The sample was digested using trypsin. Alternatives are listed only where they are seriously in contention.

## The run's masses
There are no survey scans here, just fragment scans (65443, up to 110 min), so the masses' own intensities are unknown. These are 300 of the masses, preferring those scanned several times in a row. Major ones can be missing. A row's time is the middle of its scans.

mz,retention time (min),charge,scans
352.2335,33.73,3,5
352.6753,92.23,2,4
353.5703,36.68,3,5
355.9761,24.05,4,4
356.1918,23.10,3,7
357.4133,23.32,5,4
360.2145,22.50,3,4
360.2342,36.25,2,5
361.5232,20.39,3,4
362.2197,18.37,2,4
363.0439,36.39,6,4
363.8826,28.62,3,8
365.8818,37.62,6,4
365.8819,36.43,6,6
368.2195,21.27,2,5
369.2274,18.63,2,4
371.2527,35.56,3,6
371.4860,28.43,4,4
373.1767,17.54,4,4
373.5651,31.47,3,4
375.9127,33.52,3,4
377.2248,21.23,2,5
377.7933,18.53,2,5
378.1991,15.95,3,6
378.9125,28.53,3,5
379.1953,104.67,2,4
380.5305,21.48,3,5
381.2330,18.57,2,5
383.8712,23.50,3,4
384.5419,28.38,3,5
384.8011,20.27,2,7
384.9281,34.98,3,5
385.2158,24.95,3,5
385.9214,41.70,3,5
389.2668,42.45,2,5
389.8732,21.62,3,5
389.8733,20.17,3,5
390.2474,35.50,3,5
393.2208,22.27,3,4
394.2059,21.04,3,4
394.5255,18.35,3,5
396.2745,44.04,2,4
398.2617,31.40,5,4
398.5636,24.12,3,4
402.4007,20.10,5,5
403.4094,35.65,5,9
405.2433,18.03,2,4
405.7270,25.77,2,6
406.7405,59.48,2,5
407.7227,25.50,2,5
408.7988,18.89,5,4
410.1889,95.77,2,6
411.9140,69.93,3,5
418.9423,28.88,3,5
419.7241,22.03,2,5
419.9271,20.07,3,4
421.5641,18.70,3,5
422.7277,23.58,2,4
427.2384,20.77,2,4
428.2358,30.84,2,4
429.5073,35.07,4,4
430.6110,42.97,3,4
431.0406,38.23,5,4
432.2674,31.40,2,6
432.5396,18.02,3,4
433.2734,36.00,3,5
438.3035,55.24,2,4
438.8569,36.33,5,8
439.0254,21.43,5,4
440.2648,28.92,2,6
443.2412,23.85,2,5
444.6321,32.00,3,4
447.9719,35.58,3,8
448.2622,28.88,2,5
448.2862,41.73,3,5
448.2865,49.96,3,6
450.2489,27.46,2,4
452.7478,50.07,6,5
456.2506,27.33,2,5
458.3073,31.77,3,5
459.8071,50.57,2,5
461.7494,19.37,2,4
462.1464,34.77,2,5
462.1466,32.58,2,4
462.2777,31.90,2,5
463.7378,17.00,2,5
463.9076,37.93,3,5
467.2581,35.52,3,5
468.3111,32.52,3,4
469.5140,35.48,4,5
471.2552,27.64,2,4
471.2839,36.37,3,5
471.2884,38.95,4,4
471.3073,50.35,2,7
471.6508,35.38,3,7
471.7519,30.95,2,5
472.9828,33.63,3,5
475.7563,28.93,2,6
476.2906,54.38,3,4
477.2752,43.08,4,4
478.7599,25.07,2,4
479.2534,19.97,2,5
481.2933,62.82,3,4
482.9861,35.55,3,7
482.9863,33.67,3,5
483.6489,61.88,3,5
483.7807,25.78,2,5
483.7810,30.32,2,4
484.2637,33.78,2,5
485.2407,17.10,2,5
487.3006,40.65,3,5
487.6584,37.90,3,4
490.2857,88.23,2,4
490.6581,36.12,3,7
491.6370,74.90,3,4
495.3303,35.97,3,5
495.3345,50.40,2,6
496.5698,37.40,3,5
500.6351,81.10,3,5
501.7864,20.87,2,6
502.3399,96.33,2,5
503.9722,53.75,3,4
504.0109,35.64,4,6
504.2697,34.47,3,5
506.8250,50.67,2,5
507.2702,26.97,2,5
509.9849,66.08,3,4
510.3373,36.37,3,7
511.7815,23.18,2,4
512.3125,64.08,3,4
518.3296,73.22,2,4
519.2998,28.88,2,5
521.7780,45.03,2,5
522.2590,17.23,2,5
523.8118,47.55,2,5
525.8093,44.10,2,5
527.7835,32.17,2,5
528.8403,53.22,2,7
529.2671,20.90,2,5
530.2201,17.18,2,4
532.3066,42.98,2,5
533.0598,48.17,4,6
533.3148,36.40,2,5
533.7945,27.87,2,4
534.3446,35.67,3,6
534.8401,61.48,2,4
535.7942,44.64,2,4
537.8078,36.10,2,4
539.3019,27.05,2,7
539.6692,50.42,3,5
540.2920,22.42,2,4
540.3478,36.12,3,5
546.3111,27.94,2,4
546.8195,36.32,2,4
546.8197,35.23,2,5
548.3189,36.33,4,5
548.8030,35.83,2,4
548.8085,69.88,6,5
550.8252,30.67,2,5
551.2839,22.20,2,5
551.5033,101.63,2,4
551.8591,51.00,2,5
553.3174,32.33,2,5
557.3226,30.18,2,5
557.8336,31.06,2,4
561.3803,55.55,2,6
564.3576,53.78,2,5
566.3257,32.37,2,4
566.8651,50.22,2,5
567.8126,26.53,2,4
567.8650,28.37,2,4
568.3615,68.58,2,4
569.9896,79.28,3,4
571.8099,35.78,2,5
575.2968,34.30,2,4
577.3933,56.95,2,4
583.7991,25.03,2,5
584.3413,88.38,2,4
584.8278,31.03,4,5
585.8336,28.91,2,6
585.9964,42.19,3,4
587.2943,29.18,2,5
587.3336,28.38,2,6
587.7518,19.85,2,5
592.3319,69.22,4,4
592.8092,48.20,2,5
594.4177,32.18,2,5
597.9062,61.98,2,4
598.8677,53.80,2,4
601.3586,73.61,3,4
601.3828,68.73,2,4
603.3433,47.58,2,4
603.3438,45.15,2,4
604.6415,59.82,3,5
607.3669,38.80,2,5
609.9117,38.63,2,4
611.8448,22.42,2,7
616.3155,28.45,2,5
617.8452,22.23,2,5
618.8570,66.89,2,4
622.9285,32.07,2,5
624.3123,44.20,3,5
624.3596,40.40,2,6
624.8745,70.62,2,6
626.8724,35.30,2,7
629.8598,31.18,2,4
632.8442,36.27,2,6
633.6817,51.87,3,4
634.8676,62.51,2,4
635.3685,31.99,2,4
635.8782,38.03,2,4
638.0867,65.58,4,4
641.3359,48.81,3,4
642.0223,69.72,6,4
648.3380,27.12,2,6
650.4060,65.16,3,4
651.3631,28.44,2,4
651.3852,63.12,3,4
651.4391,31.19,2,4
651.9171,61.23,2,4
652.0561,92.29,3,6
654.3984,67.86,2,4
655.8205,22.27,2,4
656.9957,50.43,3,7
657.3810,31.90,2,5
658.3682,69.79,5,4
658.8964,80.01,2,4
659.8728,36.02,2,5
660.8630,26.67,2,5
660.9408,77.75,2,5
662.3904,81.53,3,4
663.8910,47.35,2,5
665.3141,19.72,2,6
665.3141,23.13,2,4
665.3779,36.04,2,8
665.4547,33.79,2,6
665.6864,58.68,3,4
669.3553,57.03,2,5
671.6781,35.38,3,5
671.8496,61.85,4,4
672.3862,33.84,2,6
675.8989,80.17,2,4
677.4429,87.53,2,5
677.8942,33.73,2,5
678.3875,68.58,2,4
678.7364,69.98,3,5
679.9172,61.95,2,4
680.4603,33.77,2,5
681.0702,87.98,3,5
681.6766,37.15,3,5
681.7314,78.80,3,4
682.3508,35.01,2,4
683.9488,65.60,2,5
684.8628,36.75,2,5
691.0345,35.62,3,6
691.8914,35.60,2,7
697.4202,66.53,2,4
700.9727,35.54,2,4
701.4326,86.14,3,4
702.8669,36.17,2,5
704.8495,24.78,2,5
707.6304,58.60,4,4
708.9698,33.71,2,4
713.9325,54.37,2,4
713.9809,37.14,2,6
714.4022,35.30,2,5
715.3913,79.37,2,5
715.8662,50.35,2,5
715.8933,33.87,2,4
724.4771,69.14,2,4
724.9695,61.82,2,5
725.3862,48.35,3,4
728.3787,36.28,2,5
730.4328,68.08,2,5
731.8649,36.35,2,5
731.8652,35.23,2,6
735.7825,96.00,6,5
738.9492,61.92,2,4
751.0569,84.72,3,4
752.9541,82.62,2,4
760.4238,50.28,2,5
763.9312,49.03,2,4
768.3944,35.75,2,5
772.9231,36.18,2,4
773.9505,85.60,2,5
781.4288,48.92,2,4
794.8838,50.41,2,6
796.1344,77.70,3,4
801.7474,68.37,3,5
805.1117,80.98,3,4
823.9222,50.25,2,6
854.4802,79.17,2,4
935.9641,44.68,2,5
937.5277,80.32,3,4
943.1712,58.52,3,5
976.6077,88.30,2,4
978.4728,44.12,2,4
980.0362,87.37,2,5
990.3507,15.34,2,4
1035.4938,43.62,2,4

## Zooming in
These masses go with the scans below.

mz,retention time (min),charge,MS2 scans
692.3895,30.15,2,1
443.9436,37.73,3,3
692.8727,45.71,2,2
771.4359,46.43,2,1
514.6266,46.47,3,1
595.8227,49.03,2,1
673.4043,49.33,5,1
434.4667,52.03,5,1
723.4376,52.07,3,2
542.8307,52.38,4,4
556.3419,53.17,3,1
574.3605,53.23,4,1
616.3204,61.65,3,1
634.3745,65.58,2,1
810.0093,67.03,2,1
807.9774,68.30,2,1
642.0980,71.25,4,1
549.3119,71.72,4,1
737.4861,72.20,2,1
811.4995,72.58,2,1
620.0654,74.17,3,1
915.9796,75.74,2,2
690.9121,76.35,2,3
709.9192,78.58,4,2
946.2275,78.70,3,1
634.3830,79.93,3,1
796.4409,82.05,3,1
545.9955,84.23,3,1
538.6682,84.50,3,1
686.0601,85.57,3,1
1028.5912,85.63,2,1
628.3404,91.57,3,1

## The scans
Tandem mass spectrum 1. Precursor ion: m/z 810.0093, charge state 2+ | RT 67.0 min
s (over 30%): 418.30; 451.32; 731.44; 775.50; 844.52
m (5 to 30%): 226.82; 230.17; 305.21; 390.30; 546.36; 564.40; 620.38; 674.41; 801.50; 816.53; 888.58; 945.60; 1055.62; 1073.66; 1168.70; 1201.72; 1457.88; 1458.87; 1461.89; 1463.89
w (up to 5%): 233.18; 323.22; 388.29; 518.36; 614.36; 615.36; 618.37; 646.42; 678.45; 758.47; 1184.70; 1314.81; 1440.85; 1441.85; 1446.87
Top hit: [TMTpro]-LQQGLPNIK[TMTpro]
Match confidence: 0.99
Competing matches: none found
Ions assigned: [(451.32, "y1"), (564.40, "y2"), (678.45, "y3"), (775.50, "y4"), (888.58, "y5"), (945.60, "y6"), (1073.66, "y7"), (1201.72, "y8"), (418.30, "b1"), (546.36, "b2"), (674.41, "b3"), (731.44, "b4"), (844.52, "b5"), (1055.62, "b7"), (1168.70, "b8"), (758.47, "y4-NH3"), (1184.70, "y8-NH3"), (390.30, "a1"), (518.36, "a2"), (646.42, "a3"), (816.53, "a5"), (801.50, "p-NH3^2+"), (305.21, "intact tag")]

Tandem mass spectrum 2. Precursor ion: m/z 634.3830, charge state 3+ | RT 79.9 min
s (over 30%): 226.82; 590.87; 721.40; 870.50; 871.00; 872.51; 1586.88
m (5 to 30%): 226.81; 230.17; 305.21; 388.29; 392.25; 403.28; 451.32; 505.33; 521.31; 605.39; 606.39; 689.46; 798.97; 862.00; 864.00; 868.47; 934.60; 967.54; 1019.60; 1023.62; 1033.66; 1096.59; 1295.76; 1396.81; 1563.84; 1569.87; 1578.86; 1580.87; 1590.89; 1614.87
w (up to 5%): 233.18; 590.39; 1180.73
Top hit: [TMTpro]-SITDFVEVVK[TMTpro]R
Match confidence: 0.99
Competing matches: none found
Ions assigned: [(403.28, "y4^2+"), (934.60, "y5"), (1033.66, "y6"), (1180.73, "y7"), (590.87, "y7^2+"), (1295.76, "y8"), (1396.81, "y9"), (392.25, "b1"), (505.33, "b2"), (721.40, "b4"), (868.47, "b5"), (967.54, "b6"), (1096.59, "b7"), (864.00, "b10^2+"), (590.39, "y2-NH3"), (689.46, "y3-NH3"), (305.21, "intact tag")]

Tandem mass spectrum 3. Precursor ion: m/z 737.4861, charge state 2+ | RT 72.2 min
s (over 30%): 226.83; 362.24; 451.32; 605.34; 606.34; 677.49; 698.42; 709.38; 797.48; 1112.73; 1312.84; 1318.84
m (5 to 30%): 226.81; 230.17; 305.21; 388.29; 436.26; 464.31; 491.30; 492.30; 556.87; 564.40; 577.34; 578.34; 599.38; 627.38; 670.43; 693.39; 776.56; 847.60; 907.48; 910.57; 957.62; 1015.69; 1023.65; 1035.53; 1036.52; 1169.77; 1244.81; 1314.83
Top hit: [TMTpro]-HLLELIK[TMTpro]
Match confidence: 0.40
Competing matches: [TMTpro]-HILELLK[TMTpro] 0.40
Ions assigned for the leading candidate: [(451.32, "y1"), (564.40, "y2"), (677.49, "y3"), (797.48, "b4"), (910.57, "b5"), (1023.65, "b6"), (305.21, "intact tag")]

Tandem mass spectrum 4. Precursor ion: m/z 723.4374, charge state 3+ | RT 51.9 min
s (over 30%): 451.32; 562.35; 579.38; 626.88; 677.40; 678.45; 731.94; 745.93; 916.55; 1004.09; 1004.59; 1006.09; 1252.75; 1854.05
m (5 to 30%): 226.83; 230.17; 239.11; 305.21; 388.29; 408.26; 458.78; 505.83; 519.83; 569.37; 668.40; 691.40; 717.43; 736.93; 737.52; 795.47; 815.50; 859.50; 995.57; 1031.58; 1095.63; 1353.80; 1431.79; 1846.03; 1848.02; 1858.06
Top hit: [TMTpro]-K[TMTpro]GPFVDTHVQK[TMTpro]
Match confidence: 0.99
Competing matches: none found
Ions assigned: [(451.32, "y1"), (579.38, "y2"), (678.45, "y3"), (815.50, "y4"), (408.26, "y4^2+"), (916.55, "y5"), (458.78, "y5^2+"), (1031.58, "y6"), (1431.79, "y10"), (737.52, "b1"), (519.83, "b4^2+"), (569.37, "b5^2+"), (1252.75, "b6"), (626.88, "b6^2+"), (1353.80, "b7"), (677.40, "b7^2+"), (745.93, "b8^2+"), (795.47, "b9^2+"), (859.50, "b10^2+"), (562.35, "y2-NH3"), (668.40, "b7-H2O^2+"), (736.93, "b8-H2O^2+"), (717.43, "p-H2O^3+"), (239.11, "int(TH)"), (305.21, "intact tag")]

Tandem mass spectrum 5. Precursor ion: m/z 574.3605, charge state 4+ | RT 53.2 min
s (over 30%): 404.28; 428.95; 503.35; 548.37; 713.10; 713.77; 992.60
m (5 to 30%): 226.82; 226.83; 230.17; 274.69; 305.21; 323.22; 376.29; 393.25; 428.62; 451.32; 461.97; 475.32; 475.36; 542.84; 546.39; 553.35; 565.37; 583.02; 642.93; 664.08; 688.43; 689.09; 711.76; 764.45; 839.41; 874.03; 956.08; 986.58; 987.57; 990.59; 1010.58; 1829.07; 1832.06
Top hit: [TMTpro]-K[TMTpro]K[TMTpro]DVFSEPK[TMTpro]
Match confidence: 0.98
Competing matches: none found
Ions assigned: [(451.32, "y1"), (548.37, "y2"), (274.69, "y2^2+"), (764.45, "y4"), (1010.58, "y6"), (642.93, "b3^2+"), (428.95, "b3^3+"), (461.97, "b4^3+"), (874.03, "b7^2+"), (583.02, "b7^3+"), (305.21, "intact tag")]

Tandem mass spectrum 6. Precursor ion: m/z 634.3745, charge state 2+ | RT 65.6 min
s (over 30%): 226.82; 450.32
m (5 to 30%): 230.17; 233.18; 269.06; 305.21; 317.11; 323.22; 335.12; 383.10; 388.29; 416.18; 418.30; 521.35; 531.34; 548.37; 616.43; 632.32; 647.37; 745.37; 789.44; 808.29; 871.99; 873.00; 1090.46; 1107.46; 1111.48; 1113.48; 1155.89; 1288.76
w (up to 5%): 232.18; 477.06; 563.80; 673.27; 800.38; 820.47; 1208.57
Top hit: unassigned

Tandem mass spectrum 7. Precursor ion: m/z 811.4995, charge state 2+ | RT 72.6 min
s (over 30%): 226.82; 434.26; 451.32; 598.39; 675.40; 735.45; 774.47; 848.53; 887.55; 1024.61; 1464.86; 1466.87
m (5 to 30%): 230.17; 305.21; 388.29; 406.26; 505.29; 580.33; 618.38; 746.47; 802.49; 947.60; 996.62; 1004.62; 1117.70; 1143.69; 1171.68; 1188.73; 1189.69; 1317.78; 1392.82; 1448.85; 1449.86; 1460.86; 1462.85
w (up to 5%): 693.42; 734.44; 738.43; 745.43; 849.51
Top hit: [TMTpro]-EALGVLHFK[TMTpro]
Match confidence: 0.99
Competing matches: none found
Ions assigned: [(451.32, "y1"), (598.39, "y2"), (735.45, "y3"), (848.53, "y4"), (947.60, "y5"), (1004.62, "y6"), (1117.70, "y7"), (1188.73, "y8"), (434.26, "b1"), (505.29, "b2"), (618.38, "b3"), (675.40, "b4"), (774.47, "b5"), (887.55, "b6"), (1024.61, "b7"), (1171.68, "b8"), (406.26, "a1"), (746.47, "a5"), (996.62, "a7"), (1143.69, "a8"), (802.49, "p-H2O^2+"), (305.21, "intact tag")]

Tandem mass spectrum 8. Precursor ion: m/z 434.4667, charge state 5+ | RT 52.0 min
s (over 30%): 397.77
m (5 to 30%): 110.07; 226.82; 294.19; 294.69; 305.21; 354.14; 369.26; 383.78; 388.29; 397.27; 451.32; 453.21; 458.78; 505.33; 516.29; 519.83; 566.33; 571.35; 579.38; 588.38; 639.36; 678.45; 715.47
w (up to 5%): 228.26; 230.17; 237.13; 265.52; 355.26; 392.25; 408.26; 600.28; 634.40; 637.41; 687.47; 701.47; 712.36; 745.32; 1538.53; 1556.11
The same neutral mass as scan 4, at another charge and at about the same time. Shared peaks include that scan's b4^2+, y1, y2, y3, y4^2+ and y5^2+.
Top hit: [TMTpro]-K[TMTpro]GPFVDTHVQK[TMTpro]
Match confidence: 0.99
Competing matches: none found
Ions assigned: [(451.32, "y1"), (579.38, "y2"), (678.45, "y3"), (408.26, "y4^2+"), (458.78, "y5^2+"), (516.29, "y6^2+"), (639.36, "y8^2+"), (369.26, "b1^2+"), (397.77, "b2^2+"), (519.83, "b4^2+"), (237.13, "int(HV)"), (354.14, "int(DTH)"), (453.21, "int(VDTH)"), (110.07, "imm. H"), (305.21, "intact tag")]

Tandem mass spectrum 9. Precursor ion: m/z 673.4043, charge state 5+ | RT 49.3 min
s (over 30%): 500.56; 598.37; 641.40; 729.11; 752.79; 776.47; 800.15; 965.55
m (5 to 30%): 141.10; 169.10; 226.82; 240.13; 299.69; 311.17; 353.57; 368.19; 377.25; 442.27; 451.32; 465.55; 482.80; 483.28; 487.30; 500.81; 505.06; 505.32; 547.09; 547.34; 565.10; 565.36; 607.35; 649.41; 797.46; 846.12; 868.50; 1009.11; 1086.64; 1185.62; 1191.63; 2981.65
Top hit: [TMTpro]-HLAK[TMTpro]APAK[TMTpro]ESAPAAAAPAAQPALAAR
Match confidence: 0.90
Competing matches: none found
Ions assigned: [(598.37, "y6"), (299.69, "y6^2+"), (797.46, "y8"), (868.50, "y9"), (965.55, "y10"), (483.28, "y10^2+"), (442.27, "b1"), (353.57, "b4^3+"), (565.36, "b5^2+"), (377.25, "b5^3+"), (649.41, "b7^2+"), (1009.11, "b11^2+"), (729.11, "b13^3+"), (752.79, "b14^3+"), (776.47, "b15^3+"), (800.15, "b16^3+"), (141.10, "int(AP-CO)"), (169.10, "int(AP)"), (240.13, "int(APA)"), (311.17, "int(APAA)"), (368.19, "int(PAAQ)")]

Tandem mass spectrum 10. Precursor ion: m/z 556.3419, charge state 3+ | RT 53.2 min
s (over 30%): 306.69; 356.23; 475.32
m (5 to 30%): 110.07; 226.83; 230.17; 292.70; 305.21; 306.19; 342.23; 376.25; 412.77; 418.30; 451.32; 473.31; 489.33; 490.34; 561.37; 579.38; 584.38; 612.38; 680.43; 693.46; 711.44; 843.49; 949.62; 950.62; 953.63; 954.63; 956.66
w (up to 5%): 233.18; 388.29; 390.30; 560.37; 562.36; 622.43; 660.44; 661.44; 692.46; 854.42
Top hit: [TMTpro]-AVHVLYTQK[TMTpro]
Match confidence: 0.99
Competing matches: none found
Ions assigned: [(451.32, "y1"), (579.38, "y2"), (680.43, "y3"), (843.49, "y4"), (376.25, "b1"), (475.32, "b2"), (612.38, "b3"), (306.69, "b3^2+"), (711.44, "b4"), (356.23, "b4^2+"), (412.77, "b5^2+"), (562.36, "y2-NH3"), (584.38, "a3"), (110.07, "imm. H"), (305.21, "intact tag")]

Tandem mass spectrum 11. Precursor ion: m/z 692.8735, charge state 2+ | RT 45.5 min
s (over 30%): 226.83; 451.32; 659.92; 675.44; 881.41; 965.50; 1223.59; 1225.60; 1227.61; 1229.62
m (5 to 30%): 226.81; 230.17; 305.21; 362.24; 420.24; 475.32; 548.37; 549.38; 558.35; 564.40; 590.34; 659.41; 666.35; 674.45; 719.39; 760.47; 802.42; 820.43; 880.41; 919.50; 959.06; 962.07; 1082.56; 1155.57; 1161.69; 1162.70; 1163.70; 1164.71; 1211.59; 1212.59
Top hit: [TMTpro]-DAVETVYQR
Match confidence: 0.99
Competing matches: none found
Ions assigned: [(666.35, "y5"), (965.50, "y8"), (420.24, "b1"), (590.34, "b3"), (719.39, "b4"), (820.43, "b5"), (919.50, "b6"), (1082.56, "b7"), (802.42, "b5-H2O"), (305.21, "intact tag")]

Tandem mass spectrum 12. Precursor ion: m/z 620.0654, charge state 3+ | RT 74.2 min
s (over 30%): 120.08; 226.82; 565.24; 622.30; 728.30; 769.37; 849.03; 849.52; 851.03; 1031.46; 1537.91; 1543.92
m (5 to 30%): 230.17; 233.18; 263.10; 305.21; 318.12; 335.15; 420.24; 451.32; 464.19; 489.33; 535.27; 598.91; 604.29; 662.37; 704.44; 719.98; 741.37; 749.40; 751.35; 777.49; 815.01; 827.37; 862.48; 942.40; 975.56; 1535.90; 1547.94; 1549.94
Top hit: [TMTpro]-DLESILK[TMTpro]K[TMTpro]
Match confidence: 0.90
Competing matches: none found
Ions assigned: [(451.32, "y1"), (598.91, "y5^2+"), (719.98, "y7^2+"), (420.24, "b1"), (662.37, "b3"), (749.40, "b4"), (862.48, "b5"), (975.56, "b6"), (704.44, "b7^2+"), (305.21, "intact tag")]

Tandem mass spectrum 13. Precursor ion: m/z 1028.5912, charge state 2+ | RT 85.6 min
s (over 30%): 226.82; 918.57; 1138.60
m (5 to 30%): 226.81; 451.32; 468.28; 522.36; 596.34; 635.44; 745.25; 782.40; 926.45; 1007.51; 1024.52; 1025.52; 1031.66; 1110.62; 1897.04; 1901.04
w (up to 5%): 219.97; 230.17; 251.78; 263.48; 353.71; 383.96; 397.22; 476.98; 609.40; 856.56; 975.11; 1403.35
Top hit: [TMTpro]-YQADGSVIPWLAK[TMTpro]
Match confidence: 0.99
Competing matches: none found
Ions assigned: [(451.32, "y1"), (522.36, "y2"), (635.44, "y3"), (918.57, "y5"), (1031.66, "y6"), (468.28, "b1"), (596.34, "b2"), (782.40, "b4"), (926.45, "b6"), (1025.52, "b7"), (1138.60, "b8"), (1007.51, "b7-H2O"), (1110.62, "a8"), (397.22, "int(IPW)")]

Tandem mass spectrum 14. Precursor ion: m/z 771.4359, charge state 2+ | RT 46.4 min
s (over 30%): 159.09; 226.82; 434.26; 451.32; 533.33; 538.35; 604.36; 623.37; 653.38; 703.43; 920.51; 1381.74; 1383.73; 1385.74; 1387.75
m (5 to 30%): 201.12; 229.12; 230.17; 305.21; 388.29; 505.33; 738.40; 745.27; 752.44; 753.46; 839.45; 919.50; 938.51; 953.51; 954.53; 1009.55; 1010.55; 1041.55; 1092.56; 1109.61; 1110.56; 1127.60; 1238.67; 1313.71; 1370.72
Top hit: [TMTpro]-EVAVTDGDK[TMTpro]
Match confidence: 0.99
Competing matches: none found
Ions assigned: [(451.32, "y1"), (623.37, "y3"), (738.40, "y4"), (938.51, "y6"), (1009.55, "y7"), (434.26, "b1"), (533.33, "b2"), (604.36, "b3"), (703.43, "b4"), (919.50, "b6"), (920.51, "y6-H2O"), (505.33, "a2"), (305.21, "intact tag")]

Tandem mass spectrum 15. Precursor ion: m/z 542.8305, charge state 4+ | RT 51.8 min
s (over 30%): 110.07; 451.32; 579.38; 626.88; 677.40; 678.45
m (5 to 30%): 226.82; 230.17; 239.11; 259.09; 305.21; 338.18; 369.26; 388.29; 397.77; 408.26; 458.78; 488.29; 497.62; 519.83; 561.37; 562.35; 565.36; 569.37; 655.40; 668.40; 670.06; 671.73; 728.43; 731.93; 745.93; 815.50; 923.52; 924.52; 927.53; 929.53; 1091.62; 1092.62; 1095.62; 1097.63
Same neutral mass as scan 4, at another charge and at about the same time. The peaks in common include scan 4's b7^2+, b8^2+, y1, y2, y3, y4, y4^2+ and y5^2+.
Top hit: [TMTpro]-K[TMTpro]GPFVDTHVQK[TMTpro]
Match confidence: 0.99
Competing matches: none found
Ions assigned: [(451.32, "y1"), (579.38, "y2"), (678.45, "y3"), (815.50, "y4"), (408.26, "y4^2+"), (458.78, "y5^2+"), (369.26, "b1^2+"), (397.77, "b2^2+"), (519.83, "b4^2+"), (569.37, "b5^2+"), (626.88, "b6^2+"), (677.40, "b7^2+"), (745.93, "b8^2+"), (497.62, "b8^3+"), (561.37, "y2-H2O"), (562.35, "y2-NH3"), (668.40, "b7-H2O^2+"), (239.11, "int(TH)"), (338.18, "int(THV)"), (110.07, "imm. H"), (305.21, "intact tag")]

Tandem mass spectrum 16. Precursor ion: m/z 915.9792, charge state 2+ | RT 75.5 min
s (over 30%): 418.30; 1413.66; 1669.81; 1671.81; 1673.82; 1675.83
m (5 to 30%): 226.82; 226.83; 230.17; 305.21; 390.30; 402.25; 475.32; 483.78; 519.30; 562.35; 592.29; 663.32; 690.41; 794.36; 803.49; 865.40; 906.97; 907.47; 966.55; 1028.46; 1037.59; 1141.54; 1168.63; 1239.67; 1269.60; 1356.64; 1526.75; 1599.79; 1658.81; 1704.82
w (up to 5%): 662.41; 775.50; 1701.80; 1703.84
Top hit: [TMTpro]-LGSQIYAMAGMQTR
Match confidence: 0.99
Competing matches: none found
Ions assigned: [(592.29, "y5"), (663.32, "y6"), (794.36, "y7"), (865.40, "y8"), (1028.46, "y9"), (1141.54, "y10"), (1269.60, "y11"), (1356.64, "y12"), (1413.66, "y13"), (418.30, "b1"), (475.32, "b2"), (562.35, "b3"), (690.41, "b4"), (803.49, "b5"), (966.55, "b6"), (1037.59, "b7"), (1168.63, "b8"), (1239.67, "b9"), (390.30, "a1"), (662.41, "a4"), (775.50, "a5"), (906.97, "p-H2O^2+"), (907.47, "p-NH3^2+"), (305.21, "intact tag")]

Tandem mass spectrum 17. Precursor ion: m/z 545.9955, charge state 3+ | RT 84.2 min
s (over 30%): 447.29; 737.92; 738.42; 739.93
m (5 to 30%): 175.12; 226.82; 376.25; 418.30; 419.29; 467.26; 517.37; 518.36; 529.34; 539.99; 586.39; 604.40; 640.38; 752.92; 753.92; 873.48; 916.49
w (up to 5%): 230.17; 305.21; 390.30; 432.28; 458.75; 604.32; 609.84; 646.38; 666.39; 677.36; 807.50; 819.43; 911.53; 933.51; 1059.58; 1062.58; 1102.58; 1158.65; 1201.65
Top hit: [TMTpro]-IVSVPVGEALLGR and a sodium ion in place of a proton (+21.982 Da), position not fixed by the fragments
Match confidence: 0.90
Competing matches: none found
Ions assigned: [(175.12, "y1"), (529.34, "y5"), (933.51, "y9"), (467.26, "y9^2+"), (609.84, "y12^2+"), (418.30, "b1"), (517.37, "b2"), (604.40, "b3"), (819.43, "y8-NH3"), (916.49, "y9-NH3"), (458.75, "y9-NH3^2+"), (1102.58, "y11-NH3"), (1201.65, "y12-NH3"), (586.39, "b3-H2O"), (390.30, "a1"), (539.99, "p-H2O^3+"), (305.21, "intact tag")]

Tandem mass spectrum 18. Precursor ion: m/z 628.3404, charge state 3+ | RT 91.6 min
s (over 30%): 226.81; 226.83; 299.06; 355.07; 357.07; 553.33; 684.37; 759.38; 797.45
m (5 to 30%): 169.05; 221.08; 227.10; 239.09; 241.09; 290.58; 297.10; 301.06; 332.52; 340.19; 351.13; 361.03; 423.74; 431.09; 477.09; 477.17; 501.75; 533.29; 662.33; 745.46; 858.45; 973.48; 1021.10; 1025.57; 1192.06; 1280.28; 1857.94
Top hit: [TMTpro]-TFMILDVPELMNR
Match confidence: 0.99
Competing matches: none found
Ions assigned: [(533.29, "y4"), (662.33, "y5"), (759.38, "y6"), (858.45, "y7"), (973.48, "y8"), (553.33, "b2"), (684.37, "b3"), (797.45, "b4"), (1025.57, "b6"), (227.10, "int(PE)"), (340.19, "int(PEL)")]

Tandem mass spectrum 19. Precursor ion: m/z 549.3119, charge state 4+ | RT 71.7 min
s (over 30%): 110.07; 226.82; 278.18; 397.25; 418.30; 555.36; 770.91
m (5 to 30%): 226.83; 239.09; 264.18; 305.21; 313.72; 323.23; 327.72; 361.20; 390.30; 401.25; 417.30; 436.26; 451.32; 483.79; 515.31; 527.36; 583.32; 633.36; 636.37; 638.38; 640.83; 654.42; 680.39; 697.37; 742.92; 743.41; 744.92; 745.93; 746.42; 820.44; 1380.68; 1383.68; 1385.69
Top hit: [TMTpro]-LHVFLDQEDWRK[TMTpro]
Match confidence: 0.99
Competing matches: none found
Ions assigned: [(451.32, "y1"), (397.25, "y3^2+"), (583.32, "y6^2+"), (640.83, "y7^2+"), (697.37, "y8^2+"), (770.91, "y9^2+"), (820.44, "y10^2+"), (418.30, "b1"), (555.36, "b2"), (278.18, "b2^2+"), (654.42, "b3"), (327.72, "b3^2+"), (401.25, "b4^2+"), (515.31, "b6^2+"), (390.30, "a1"), (527.36, "a2"), (110.07, "imm. H"), (305.21, "intact tag")]

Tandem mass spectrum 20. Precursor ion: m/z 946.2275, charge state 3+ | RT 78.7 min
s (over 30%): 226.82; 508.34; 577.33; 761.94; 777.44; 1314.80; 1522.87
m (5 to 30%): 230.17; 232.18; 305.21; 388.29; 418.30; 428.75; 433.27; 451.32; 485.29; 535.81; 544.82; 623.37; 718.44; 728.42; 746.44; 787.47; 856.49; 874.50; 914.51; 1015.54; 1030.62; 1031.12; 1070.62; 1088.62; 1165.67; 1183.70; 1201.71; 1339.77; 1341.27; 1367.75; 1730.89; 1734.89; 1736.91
Top hit: [TMTpro]-QGSPLSLTLIPESK[TMTpro]PGN[Deamidated]GK[TMTpro]
Match confidence: 0.99
Competing matches: none found
Ions assigned: [(451.32, "y1"), (508.34, "y2"), (623.37, "y3"), (777.44, "y5"), (1522.87, "y9"), (761.94, "y9^2+"), (433.27, "b1"), (577.33, "b3"), (787.47, "b5"), (874.50, "b6"), (1088.62, "b8"), (1201.71, "b9"), (1314.80, "b10"), (1030.62, "b14^2+"), (1165.67, "y17-NH3^2+"), (856.49, "b6-H2O"), (1070.62, "b8-H2O"), (1183.70, "b9-H2O"), (746.44, "int(PESK[TMTpro])"), (305.21, "intact tag"), (1031.12, "b14^2+ iso1")]

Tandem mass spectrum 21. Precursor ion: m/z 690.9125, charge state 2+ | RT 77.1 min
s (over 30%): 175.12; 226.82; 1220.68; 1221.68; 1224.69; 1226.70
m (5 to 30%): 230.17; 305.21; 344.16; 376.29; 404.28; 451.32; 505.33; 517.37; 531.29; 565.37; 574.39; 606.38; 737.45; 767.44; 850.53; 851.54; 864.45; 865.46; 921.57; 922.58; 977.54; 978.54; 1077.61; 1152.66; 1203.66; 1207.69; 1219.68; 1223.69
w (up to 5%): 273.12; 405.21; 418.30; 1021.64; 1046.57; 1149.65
Top hit: [TMTpro]-VLGYIAVADR
Match confidence: 0.99
Competing matches: none found
Ions assigned: [(175.12, "y1"), (531.29, "y5"), (864.45, "y8"), (977.54, "y9"), (404.28, "b1"), (517.37, "b2"), (574.39, "b3"), (737.45, "b4"), (850.53, "b5"), (921.57, "b6"), (273.12, "y2-NH3"), (344.16, "y3-NH3"), (376.29, "a1"), (405.21, "int(GYIA)"), (305.21, "intact tag")]

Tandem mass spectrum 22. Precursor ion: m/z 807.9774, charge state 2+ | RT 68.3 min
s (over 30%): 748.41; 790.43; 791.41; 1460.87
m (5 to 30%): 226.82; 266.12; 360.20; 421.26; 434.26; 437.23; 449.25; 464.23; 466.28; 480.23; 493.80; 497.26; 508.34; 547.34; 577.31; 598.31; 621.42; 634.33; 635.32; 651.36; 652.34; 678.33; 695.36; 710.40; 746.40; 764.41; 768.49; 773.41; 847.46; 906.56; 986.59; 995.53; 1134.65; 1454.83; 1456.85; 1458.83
Top hit: [TMTpro]-EIYHFIGK[TMTpro]
Match confidence: 0.55
Competing matches: [TMTpro]-ELYHFIGK[TMTpro] 0.35
Ions assigned for the leading candidate: [(508.34, "y2"), (621.42, "y3"), (768.49, "y4"), (434.26, "b1"), (547.34, "b2"), (710.40, "b3"), (847.46, "b4")]

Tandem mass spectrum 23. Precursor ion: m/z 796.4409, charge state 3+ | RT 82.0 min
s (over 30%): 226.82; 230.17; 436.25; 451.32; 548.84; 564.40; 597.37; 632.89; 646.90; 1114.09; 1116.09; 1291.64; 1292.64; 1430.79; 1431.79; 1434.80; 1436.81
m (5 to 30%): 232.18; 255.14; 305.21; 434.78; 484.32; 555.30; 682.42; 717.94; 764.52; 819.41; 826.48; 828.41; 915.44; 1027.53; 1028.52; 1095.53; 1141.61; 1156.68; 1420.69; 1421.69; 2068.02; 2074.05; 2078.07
Top hit: [TMTpro]-MK[TMTpro]VEPVFETYPWPR
Match confidence: 0.99
Competing matches: none found
Ions assigned: [(555.30, "y4"), (819.41, "y6"), (1095.53, "y8"), (1291.64, "y10"), (1420.69, "y11"), (436.25, "b1"), (434.78, "b2^2+"), (484.32, "b3^2+"), (548.84, "b4^2+"), (597.37, "b5^2+"), (646.90, "b6^2+"), (255.14, "y2-NH3"), (826.48, "b9-H2O^2+"), (305.21, "intact tag"), (1292.64, "y10 iso1"), (1421.69, "y11 iso1")]

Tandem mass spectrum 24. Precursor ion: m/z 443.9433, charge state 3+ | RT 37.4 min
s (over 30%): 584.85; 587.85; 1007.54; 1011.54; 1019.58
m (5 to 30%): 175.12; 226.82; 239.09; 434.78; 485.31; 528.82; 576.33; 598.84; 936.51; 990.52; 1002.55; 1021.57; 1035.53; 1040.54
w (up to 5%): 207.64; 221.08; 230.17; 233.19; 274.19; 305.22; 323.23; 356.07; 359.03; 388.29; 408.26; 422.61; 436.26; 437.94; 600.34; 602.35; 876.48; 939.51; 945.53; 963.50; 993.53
Top hit: unidentified

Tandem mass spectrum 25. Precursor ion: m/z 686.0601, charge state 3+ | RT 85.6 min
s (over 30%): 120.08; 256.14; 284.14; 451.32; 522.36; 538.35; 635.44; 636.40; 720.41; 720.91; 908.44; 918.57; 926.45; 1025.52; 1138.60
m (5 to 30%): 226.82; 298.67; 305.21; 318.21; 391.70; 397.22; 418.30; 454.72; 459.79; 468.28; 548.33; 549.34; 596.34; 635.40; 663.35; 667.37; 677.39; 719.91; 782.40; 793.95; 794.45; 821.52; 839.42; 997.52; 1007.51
The same neutral mass as scan 13, in a different charge state and at about the same time. The peaks in common include scan 13's b4, b6, b7, b8, y1, y2, y3 and y5.
Top hit: [TMTpro]-YQADGSVIPWLAK[TMTpro]
Match confidence: 0.99
Competing matches: none found
Ions assigned: [(451.32, "y1"), (522.36, "y2"), (635.44, "y3"), (821.52, "y4"), (918.57, "y5"), (459.79, "y5^2+"), (468.28, "b1"), (596.34, "b2"), (667.37, "b3"), (782.40, "b4"), (839.42, "b5"), (926.45, "b6"), (1025.52, "b7"), (1138.60, "b8"), (908.44, "b6-H2O"), (1007.51, "b7-H2O"), (997.52, "a7"), (256.14, "int(PW-CO)"), (284.14, "int(PW)"), (397.22, "int(IPW)"), (305.21, "intact tag")]

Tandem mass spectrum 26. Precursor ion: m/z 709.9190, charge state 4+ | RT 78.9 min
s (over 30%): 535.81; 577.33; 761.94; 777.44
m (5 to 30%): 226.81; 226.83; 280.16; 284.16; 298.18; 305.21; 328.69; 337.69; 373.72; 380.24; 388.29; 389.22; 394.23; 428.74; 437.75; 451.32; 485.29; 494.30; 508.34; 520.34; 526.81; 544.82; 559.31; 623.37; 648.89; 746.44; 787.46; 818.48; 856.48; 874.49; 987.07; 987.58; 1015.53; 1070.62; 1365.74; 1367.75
Same neutral mass as scan 20, in a different charge state and at about the same time. The peaks in common include scan 20's b3, b5, b6, y1, y2, y3, y5 and y9^2+.
Top hit: [TMTpro]-QGSPLSLTLIPESK[TMTpro]PGN[Deamidated]GK[TMTpro]
Match confidence: 0.98
Competing matches: none found
Ions assigned: [(451.32, "y1"), (508.34, "y2"), (623.37, "y3"), (777.44, "y5"), (389.22, "y5^2+"), (648.89, "y7^2+"), (761.94, "y9^2+"), (818.48, "y10^2+"), (577.33, "b3"), (787.46, "b5"), (874.49, "b6"), (987.58, "b7"), (559.31, "b3-H2O"), (856.48, "b6-H2O"), (1070.62, "b8-H2O"), (280.16, "int(SPL-H2O)"), (298.18, "int(SPL)"), (520.34, "int(SK[TMTpro])"), (746.44, "int(PESK[TMTpro])"), (305.21, "intact tag")]

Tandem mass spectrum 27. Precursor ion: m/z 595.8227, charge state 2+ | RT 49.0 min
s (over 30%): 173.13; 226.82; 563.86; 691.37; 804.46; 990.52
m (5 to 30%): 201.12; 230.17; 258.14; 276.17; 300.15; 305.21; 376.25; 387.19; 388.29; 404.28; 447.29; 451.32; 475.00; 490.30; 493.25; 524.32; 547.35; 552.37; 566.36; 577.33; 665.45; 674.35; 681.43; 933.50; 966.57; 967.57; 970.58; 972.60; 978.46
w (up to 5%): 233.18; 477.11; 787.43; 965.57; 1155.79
Top hit: SLGELNSTLTR
Match confidence: 0.99
Competing matches: none found
Ions assigned: [(276.17, "y2"), (490.30, "y4"), (577.33, "y5"), (691.37, "y6"), (804.46, "y7"), (933.50, "y8"), (990.52, "y9"), (201.12, "b2"), (258.14, "b3"), (387.19, "b4"), (674.35, "y6-NH3"), (787.43, "y7-NH3"), (173.13, "a2"), (300.15, "int(LGE)")]

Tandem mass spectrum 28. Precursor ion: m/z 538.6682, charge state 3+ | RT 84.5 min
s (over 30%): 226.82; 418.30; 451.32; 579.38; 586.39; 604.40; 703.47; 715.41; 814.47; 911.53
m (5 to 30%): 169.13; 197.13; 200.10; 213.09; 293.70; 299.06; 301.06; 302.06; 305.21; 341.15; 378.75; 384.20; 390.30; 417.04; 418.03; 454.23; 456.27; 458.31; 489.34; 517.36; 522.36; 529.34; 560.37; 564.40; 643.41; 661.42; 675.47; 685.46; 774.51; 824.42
Against scan 17, the neutral mass is about 21.98 Da lighter. The peaks in common include scan 17's b1, b2, b3 and y5. Moved by the same mass, divided by the ion's charge: scan 17's y9 to 911.53, y9^2+ to 456.27.
Top hit: [TMTpro]-IVSVPVGEALLGR
Match confidence: 0.99
Competing matches: none found
Ions assigned: [(458.31, "y4"), (529.34, "y5"), (715.41, "y7"), (814.47, "y8"), (911.53, "y9"), (456.27, "y9^2+"), (418.30, "b1"), (517.36, "b2"), (604.40, "b3"), (703.47, "b4"), (586.39, "b3-H2O"), (685.46, "b4-H2O"), (390.30, "a1"), (675.47, "a4"), (169.13, "int(VP-CO)"), (197.13, "int(VP)"), (454.23, "int(PVGEA)"), (305.21, "intact tag")]

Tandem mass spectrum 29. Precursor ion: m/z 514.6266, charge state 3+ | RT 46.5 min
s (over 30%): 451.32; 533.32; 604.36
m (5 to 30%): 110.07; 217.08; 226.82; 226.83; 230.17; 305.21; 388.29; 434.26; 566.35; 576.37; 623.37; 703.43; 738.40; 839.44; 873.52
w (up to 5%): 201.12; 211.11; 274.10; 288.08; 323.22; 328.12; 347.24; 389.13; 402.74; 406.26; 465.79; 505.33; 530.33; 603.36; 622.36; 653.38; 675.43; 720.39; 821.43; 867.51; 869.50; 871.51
The same neutral mass as scan 14, in a different charge state and at about the same time. Shared peaks include scan 14's b1, b2, b3, b4, y1, y3 and y4.
Top hit: [TMTpro]-EVAVTDGDK[TMTpro]
Match confidence: 0.99
Competing matches: none found
Ions assigned: [(451.32, "y1"), (566.35, "y2"), (623.37, "y3"), (738.40, "y4"), (839.44, "y5"), (434.26, "b1"), (533.32, "b2"), (604.36, "b3"), (703.43, "b4"), (720.39, "y4-H2O"), (821.43, "y5-H2O"), (406.26, "a1"), (505.33, "a2"), (576.37, "a3"), (675.43, "a4"), (201.12, "int(VT)"), (217.08, "int(TD)"), (274.10, "int(TDG)"), (288.08, "int(DGD)"), (389.13, "int(TDGD)"), (305.21, "intact tag")]

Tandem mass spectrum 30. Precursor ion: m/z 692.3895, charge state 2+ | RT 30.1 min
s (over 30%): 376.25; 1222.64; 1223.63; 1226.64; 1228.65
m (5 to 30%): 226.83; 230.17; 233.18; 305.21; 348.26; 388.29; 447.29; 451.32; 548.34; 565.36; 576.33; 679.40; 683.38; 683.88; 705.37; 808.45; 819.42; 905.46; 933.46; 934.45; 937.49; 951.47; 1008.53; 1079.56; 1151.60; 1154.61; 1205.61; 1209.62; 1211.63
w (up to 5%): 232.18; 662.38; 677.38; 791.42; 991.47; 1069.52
Top hit: [TMTpro]-AAEENNK[TMTpro]
Match confidence: 0.99
Competing matches: none found
Ions assigned: [(451.32, "y1"), (565.36, "y2"), (679.40, "y3"), (808.45, "y4"), (937.49, "y5"), (1008.53, "y6"), (376.25, "b1"), (447.29, "b2"), (576.33, "b3"), (705.37, "b4"), (819.42, "b5"), (933.46, "b6"), (662.38, "y3-NH3"), (791.42, "y4-NH3"), (348.26, "a1"), (548.34, "a3"), (677.38, "a4"), (905.46, "a6"), (683.38, "p-H2O^2+"), (683.88, "p-NH3^2+"), (305.21, "intact tag")]

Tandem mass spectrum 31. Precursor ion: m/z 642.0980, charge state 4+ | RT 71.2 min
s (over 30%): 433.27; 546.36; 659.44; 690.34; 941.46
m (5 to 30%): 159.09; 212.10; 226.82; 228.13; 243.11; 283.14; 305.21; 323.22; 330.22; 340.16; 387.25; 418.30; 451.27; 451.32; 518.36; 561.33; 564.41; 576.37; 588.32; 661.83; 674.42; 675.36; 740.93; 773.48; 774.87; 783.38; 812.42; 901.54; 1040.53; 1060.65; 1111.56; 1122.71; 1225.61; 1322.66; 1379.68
Top hit: [TMTpro]-QLLNQVWGPNAVEHSHYLR
Match confidence: 0.99
Competing matches: none found
Ions assigned: [(588.32, "y4"), (675.36, "y5"), (812.42, "y6"), (941.46, "y7"), (1040.53, "y8"), (1111.56, "y9"), (1225.61, "y10"), (1322.66, "y11"), (661.83, "y11^2+"), (1379.68, "y12"), (690.34, "y12^2+"), (783.38, "y13^2+"), (433.27, "b1"), (546.36, "b2"), (659.44, "b3"), (773.48, "b4"), (901.54, "b5"), (774.87, "y13-NH3^2+"), (518.36, "a2"), (212.10, "int(PN)"), (228.13, "int(LN)"), (243.11, "int(NQ)"), (283.14, "int(PNA)"), (340.16, "int(GPNA)"), (159.09, "imm. W"), (305.21, "intact tag")]

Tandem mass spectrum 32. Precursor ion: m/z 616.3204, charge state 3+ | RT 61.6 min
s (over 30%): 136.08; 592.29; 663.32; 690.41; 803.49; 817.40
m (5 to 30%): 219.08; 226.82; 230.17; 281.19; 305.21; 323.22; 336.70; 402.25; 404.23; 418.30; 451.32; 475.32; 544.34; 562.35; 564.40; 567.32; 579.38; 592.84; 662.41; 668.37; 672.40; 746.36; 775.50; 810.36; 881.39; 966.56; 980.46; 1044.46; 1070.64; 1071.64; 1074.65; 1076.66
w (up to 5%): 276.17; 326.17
Compared with scan 16, the neutral mass is about 16.00 Da heavier. Recurring here: that scan's b1, b2, b3, b4, b5, b6, y5 and y6. Moved by the same mass: scan 16's y7 to 810.36, y8 to 881.39, y9 to 1044.46.
Top hit: [TMTpro]-LGSQIYAM[Oxidation]AGMQTR
Match confidence: 0.99
Competing matches: none found
Ions assigned: [(276.17, "y2"), (404.23, "y3"), (592.29, "y5"), (663.32, "y6"), (810.36, "y7"), (881.39, "y8"), (1044.46, "y9"), (418.30, "b1"), (475.32, "b2"), (562.35, "b3"), (690.41, "b4"), (803.49, "b5"), (966.56, "b6"), (746.36, "y7-CH4SO"), (817.40, "y8-CH4SO"), (980.46, "y9-CH4SO"), (544.34, "b3-H2O"), (672.40, "b4-H2O"), (662.41, "a4"), (775.50, "a5"), (219.08, "int(AM[Oxidation])"), (136.08, "imm. Y"), (305.21, "intact tag")]

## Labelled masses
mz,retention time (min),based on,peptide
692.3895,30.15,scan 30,[TMTpro]-AAEENNK[TMTpro]
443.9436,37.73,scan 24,unknown
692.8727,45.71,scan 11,[TMTpro]-DAVETVYQR
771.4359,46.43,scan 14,[TMTpro]-EVAVTDGDK[TMTpro]
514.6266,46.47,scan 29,[TMTpro]-EVAVTDGDK[TMTpro]
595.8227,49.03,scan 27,SLGELNSTLTR
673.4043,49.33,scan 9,[TMTpro]-HLAK[TMTpro]APAK[TMTpro]ESAPAAAAPAAQPALAAR
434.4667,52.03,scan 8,[TMTpro]-K[TMTpro]GPFVDTHVQK[TMTpro]
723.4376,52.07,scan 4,[TMTpro]-K[TMTpro]GPFVDTHVQK[TMTpro]
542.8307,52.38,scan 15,[TMTpro]-K[TMTpro]GPFVDTHVQK[TMTpro]
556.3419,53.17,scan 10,[TMTpro]-AVHVLYTQK[TMTpro]
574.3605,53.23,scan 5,[TMTpro]-K[TMTpro]K[TMTpro]DVFSEPK[TMTpro]
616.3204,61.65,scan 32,[TMTpro]-LGSQIYAM[Oxidation]AGMQTR
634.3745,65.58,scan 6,unknown
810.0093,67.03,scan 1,[TMTpro]-LQQGLPNIK[TMTpro]
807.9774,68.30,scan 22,[TMTpro]-EIYHFIGK[TMTpro] (I or L uncertain)
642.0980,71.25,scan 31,[TMTpro]-QLLNQVWGPNAVEHSHYLR
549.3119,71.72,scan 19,[TMTpro]-LHVFLDQEDWRK[TMTpro]
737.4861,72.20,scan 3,[TMTpro]-HLLELIK[TMTpro] (only a guess)
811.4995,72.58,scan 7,[TMTpro]-EALGVLHFK[TMTpro]
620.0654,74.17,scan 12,[TMTpro]-DLESILK[TMTpro]K[TMTpro]
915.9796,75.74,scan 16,[TMTpro]-LGSQIYAMAGMQTR
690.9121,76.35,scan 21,[TMTpro]-VLGYIAVADR
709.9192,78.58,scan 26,[TMTpro]-QGSPLSLTLIPESK[TMTpro]PGN[Deamidated]GK[TMTpro]
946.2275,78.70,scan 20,[TMTpro]-QGSPLSLTLIPESK[TMTpro]PGN[Deamidated]GK[TMTpro]
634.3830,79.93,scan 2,[TMTpro]-SITDFVEVVK[TMTpro]R
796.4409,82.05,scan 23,[TMTpro]-MK[TMTpro]VEPVFETYPWPR
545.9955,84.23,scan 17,[TMTpro]-IVSVPVGEALLGR with a sodium ion in place of a proton (+21.982 Da) (unlocalised)
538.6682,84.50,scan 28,[TMTpro]-IVSVPVGEALLGR
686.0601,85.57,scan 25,[TMTpro]-YQADGSVIPWLAK[TMTpro]
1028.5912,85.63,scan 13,[TMTpro]-YQADGSVIPWLAK[TMTpro]
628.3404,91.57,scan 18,[TMTpro]-TFMILDVPELMNR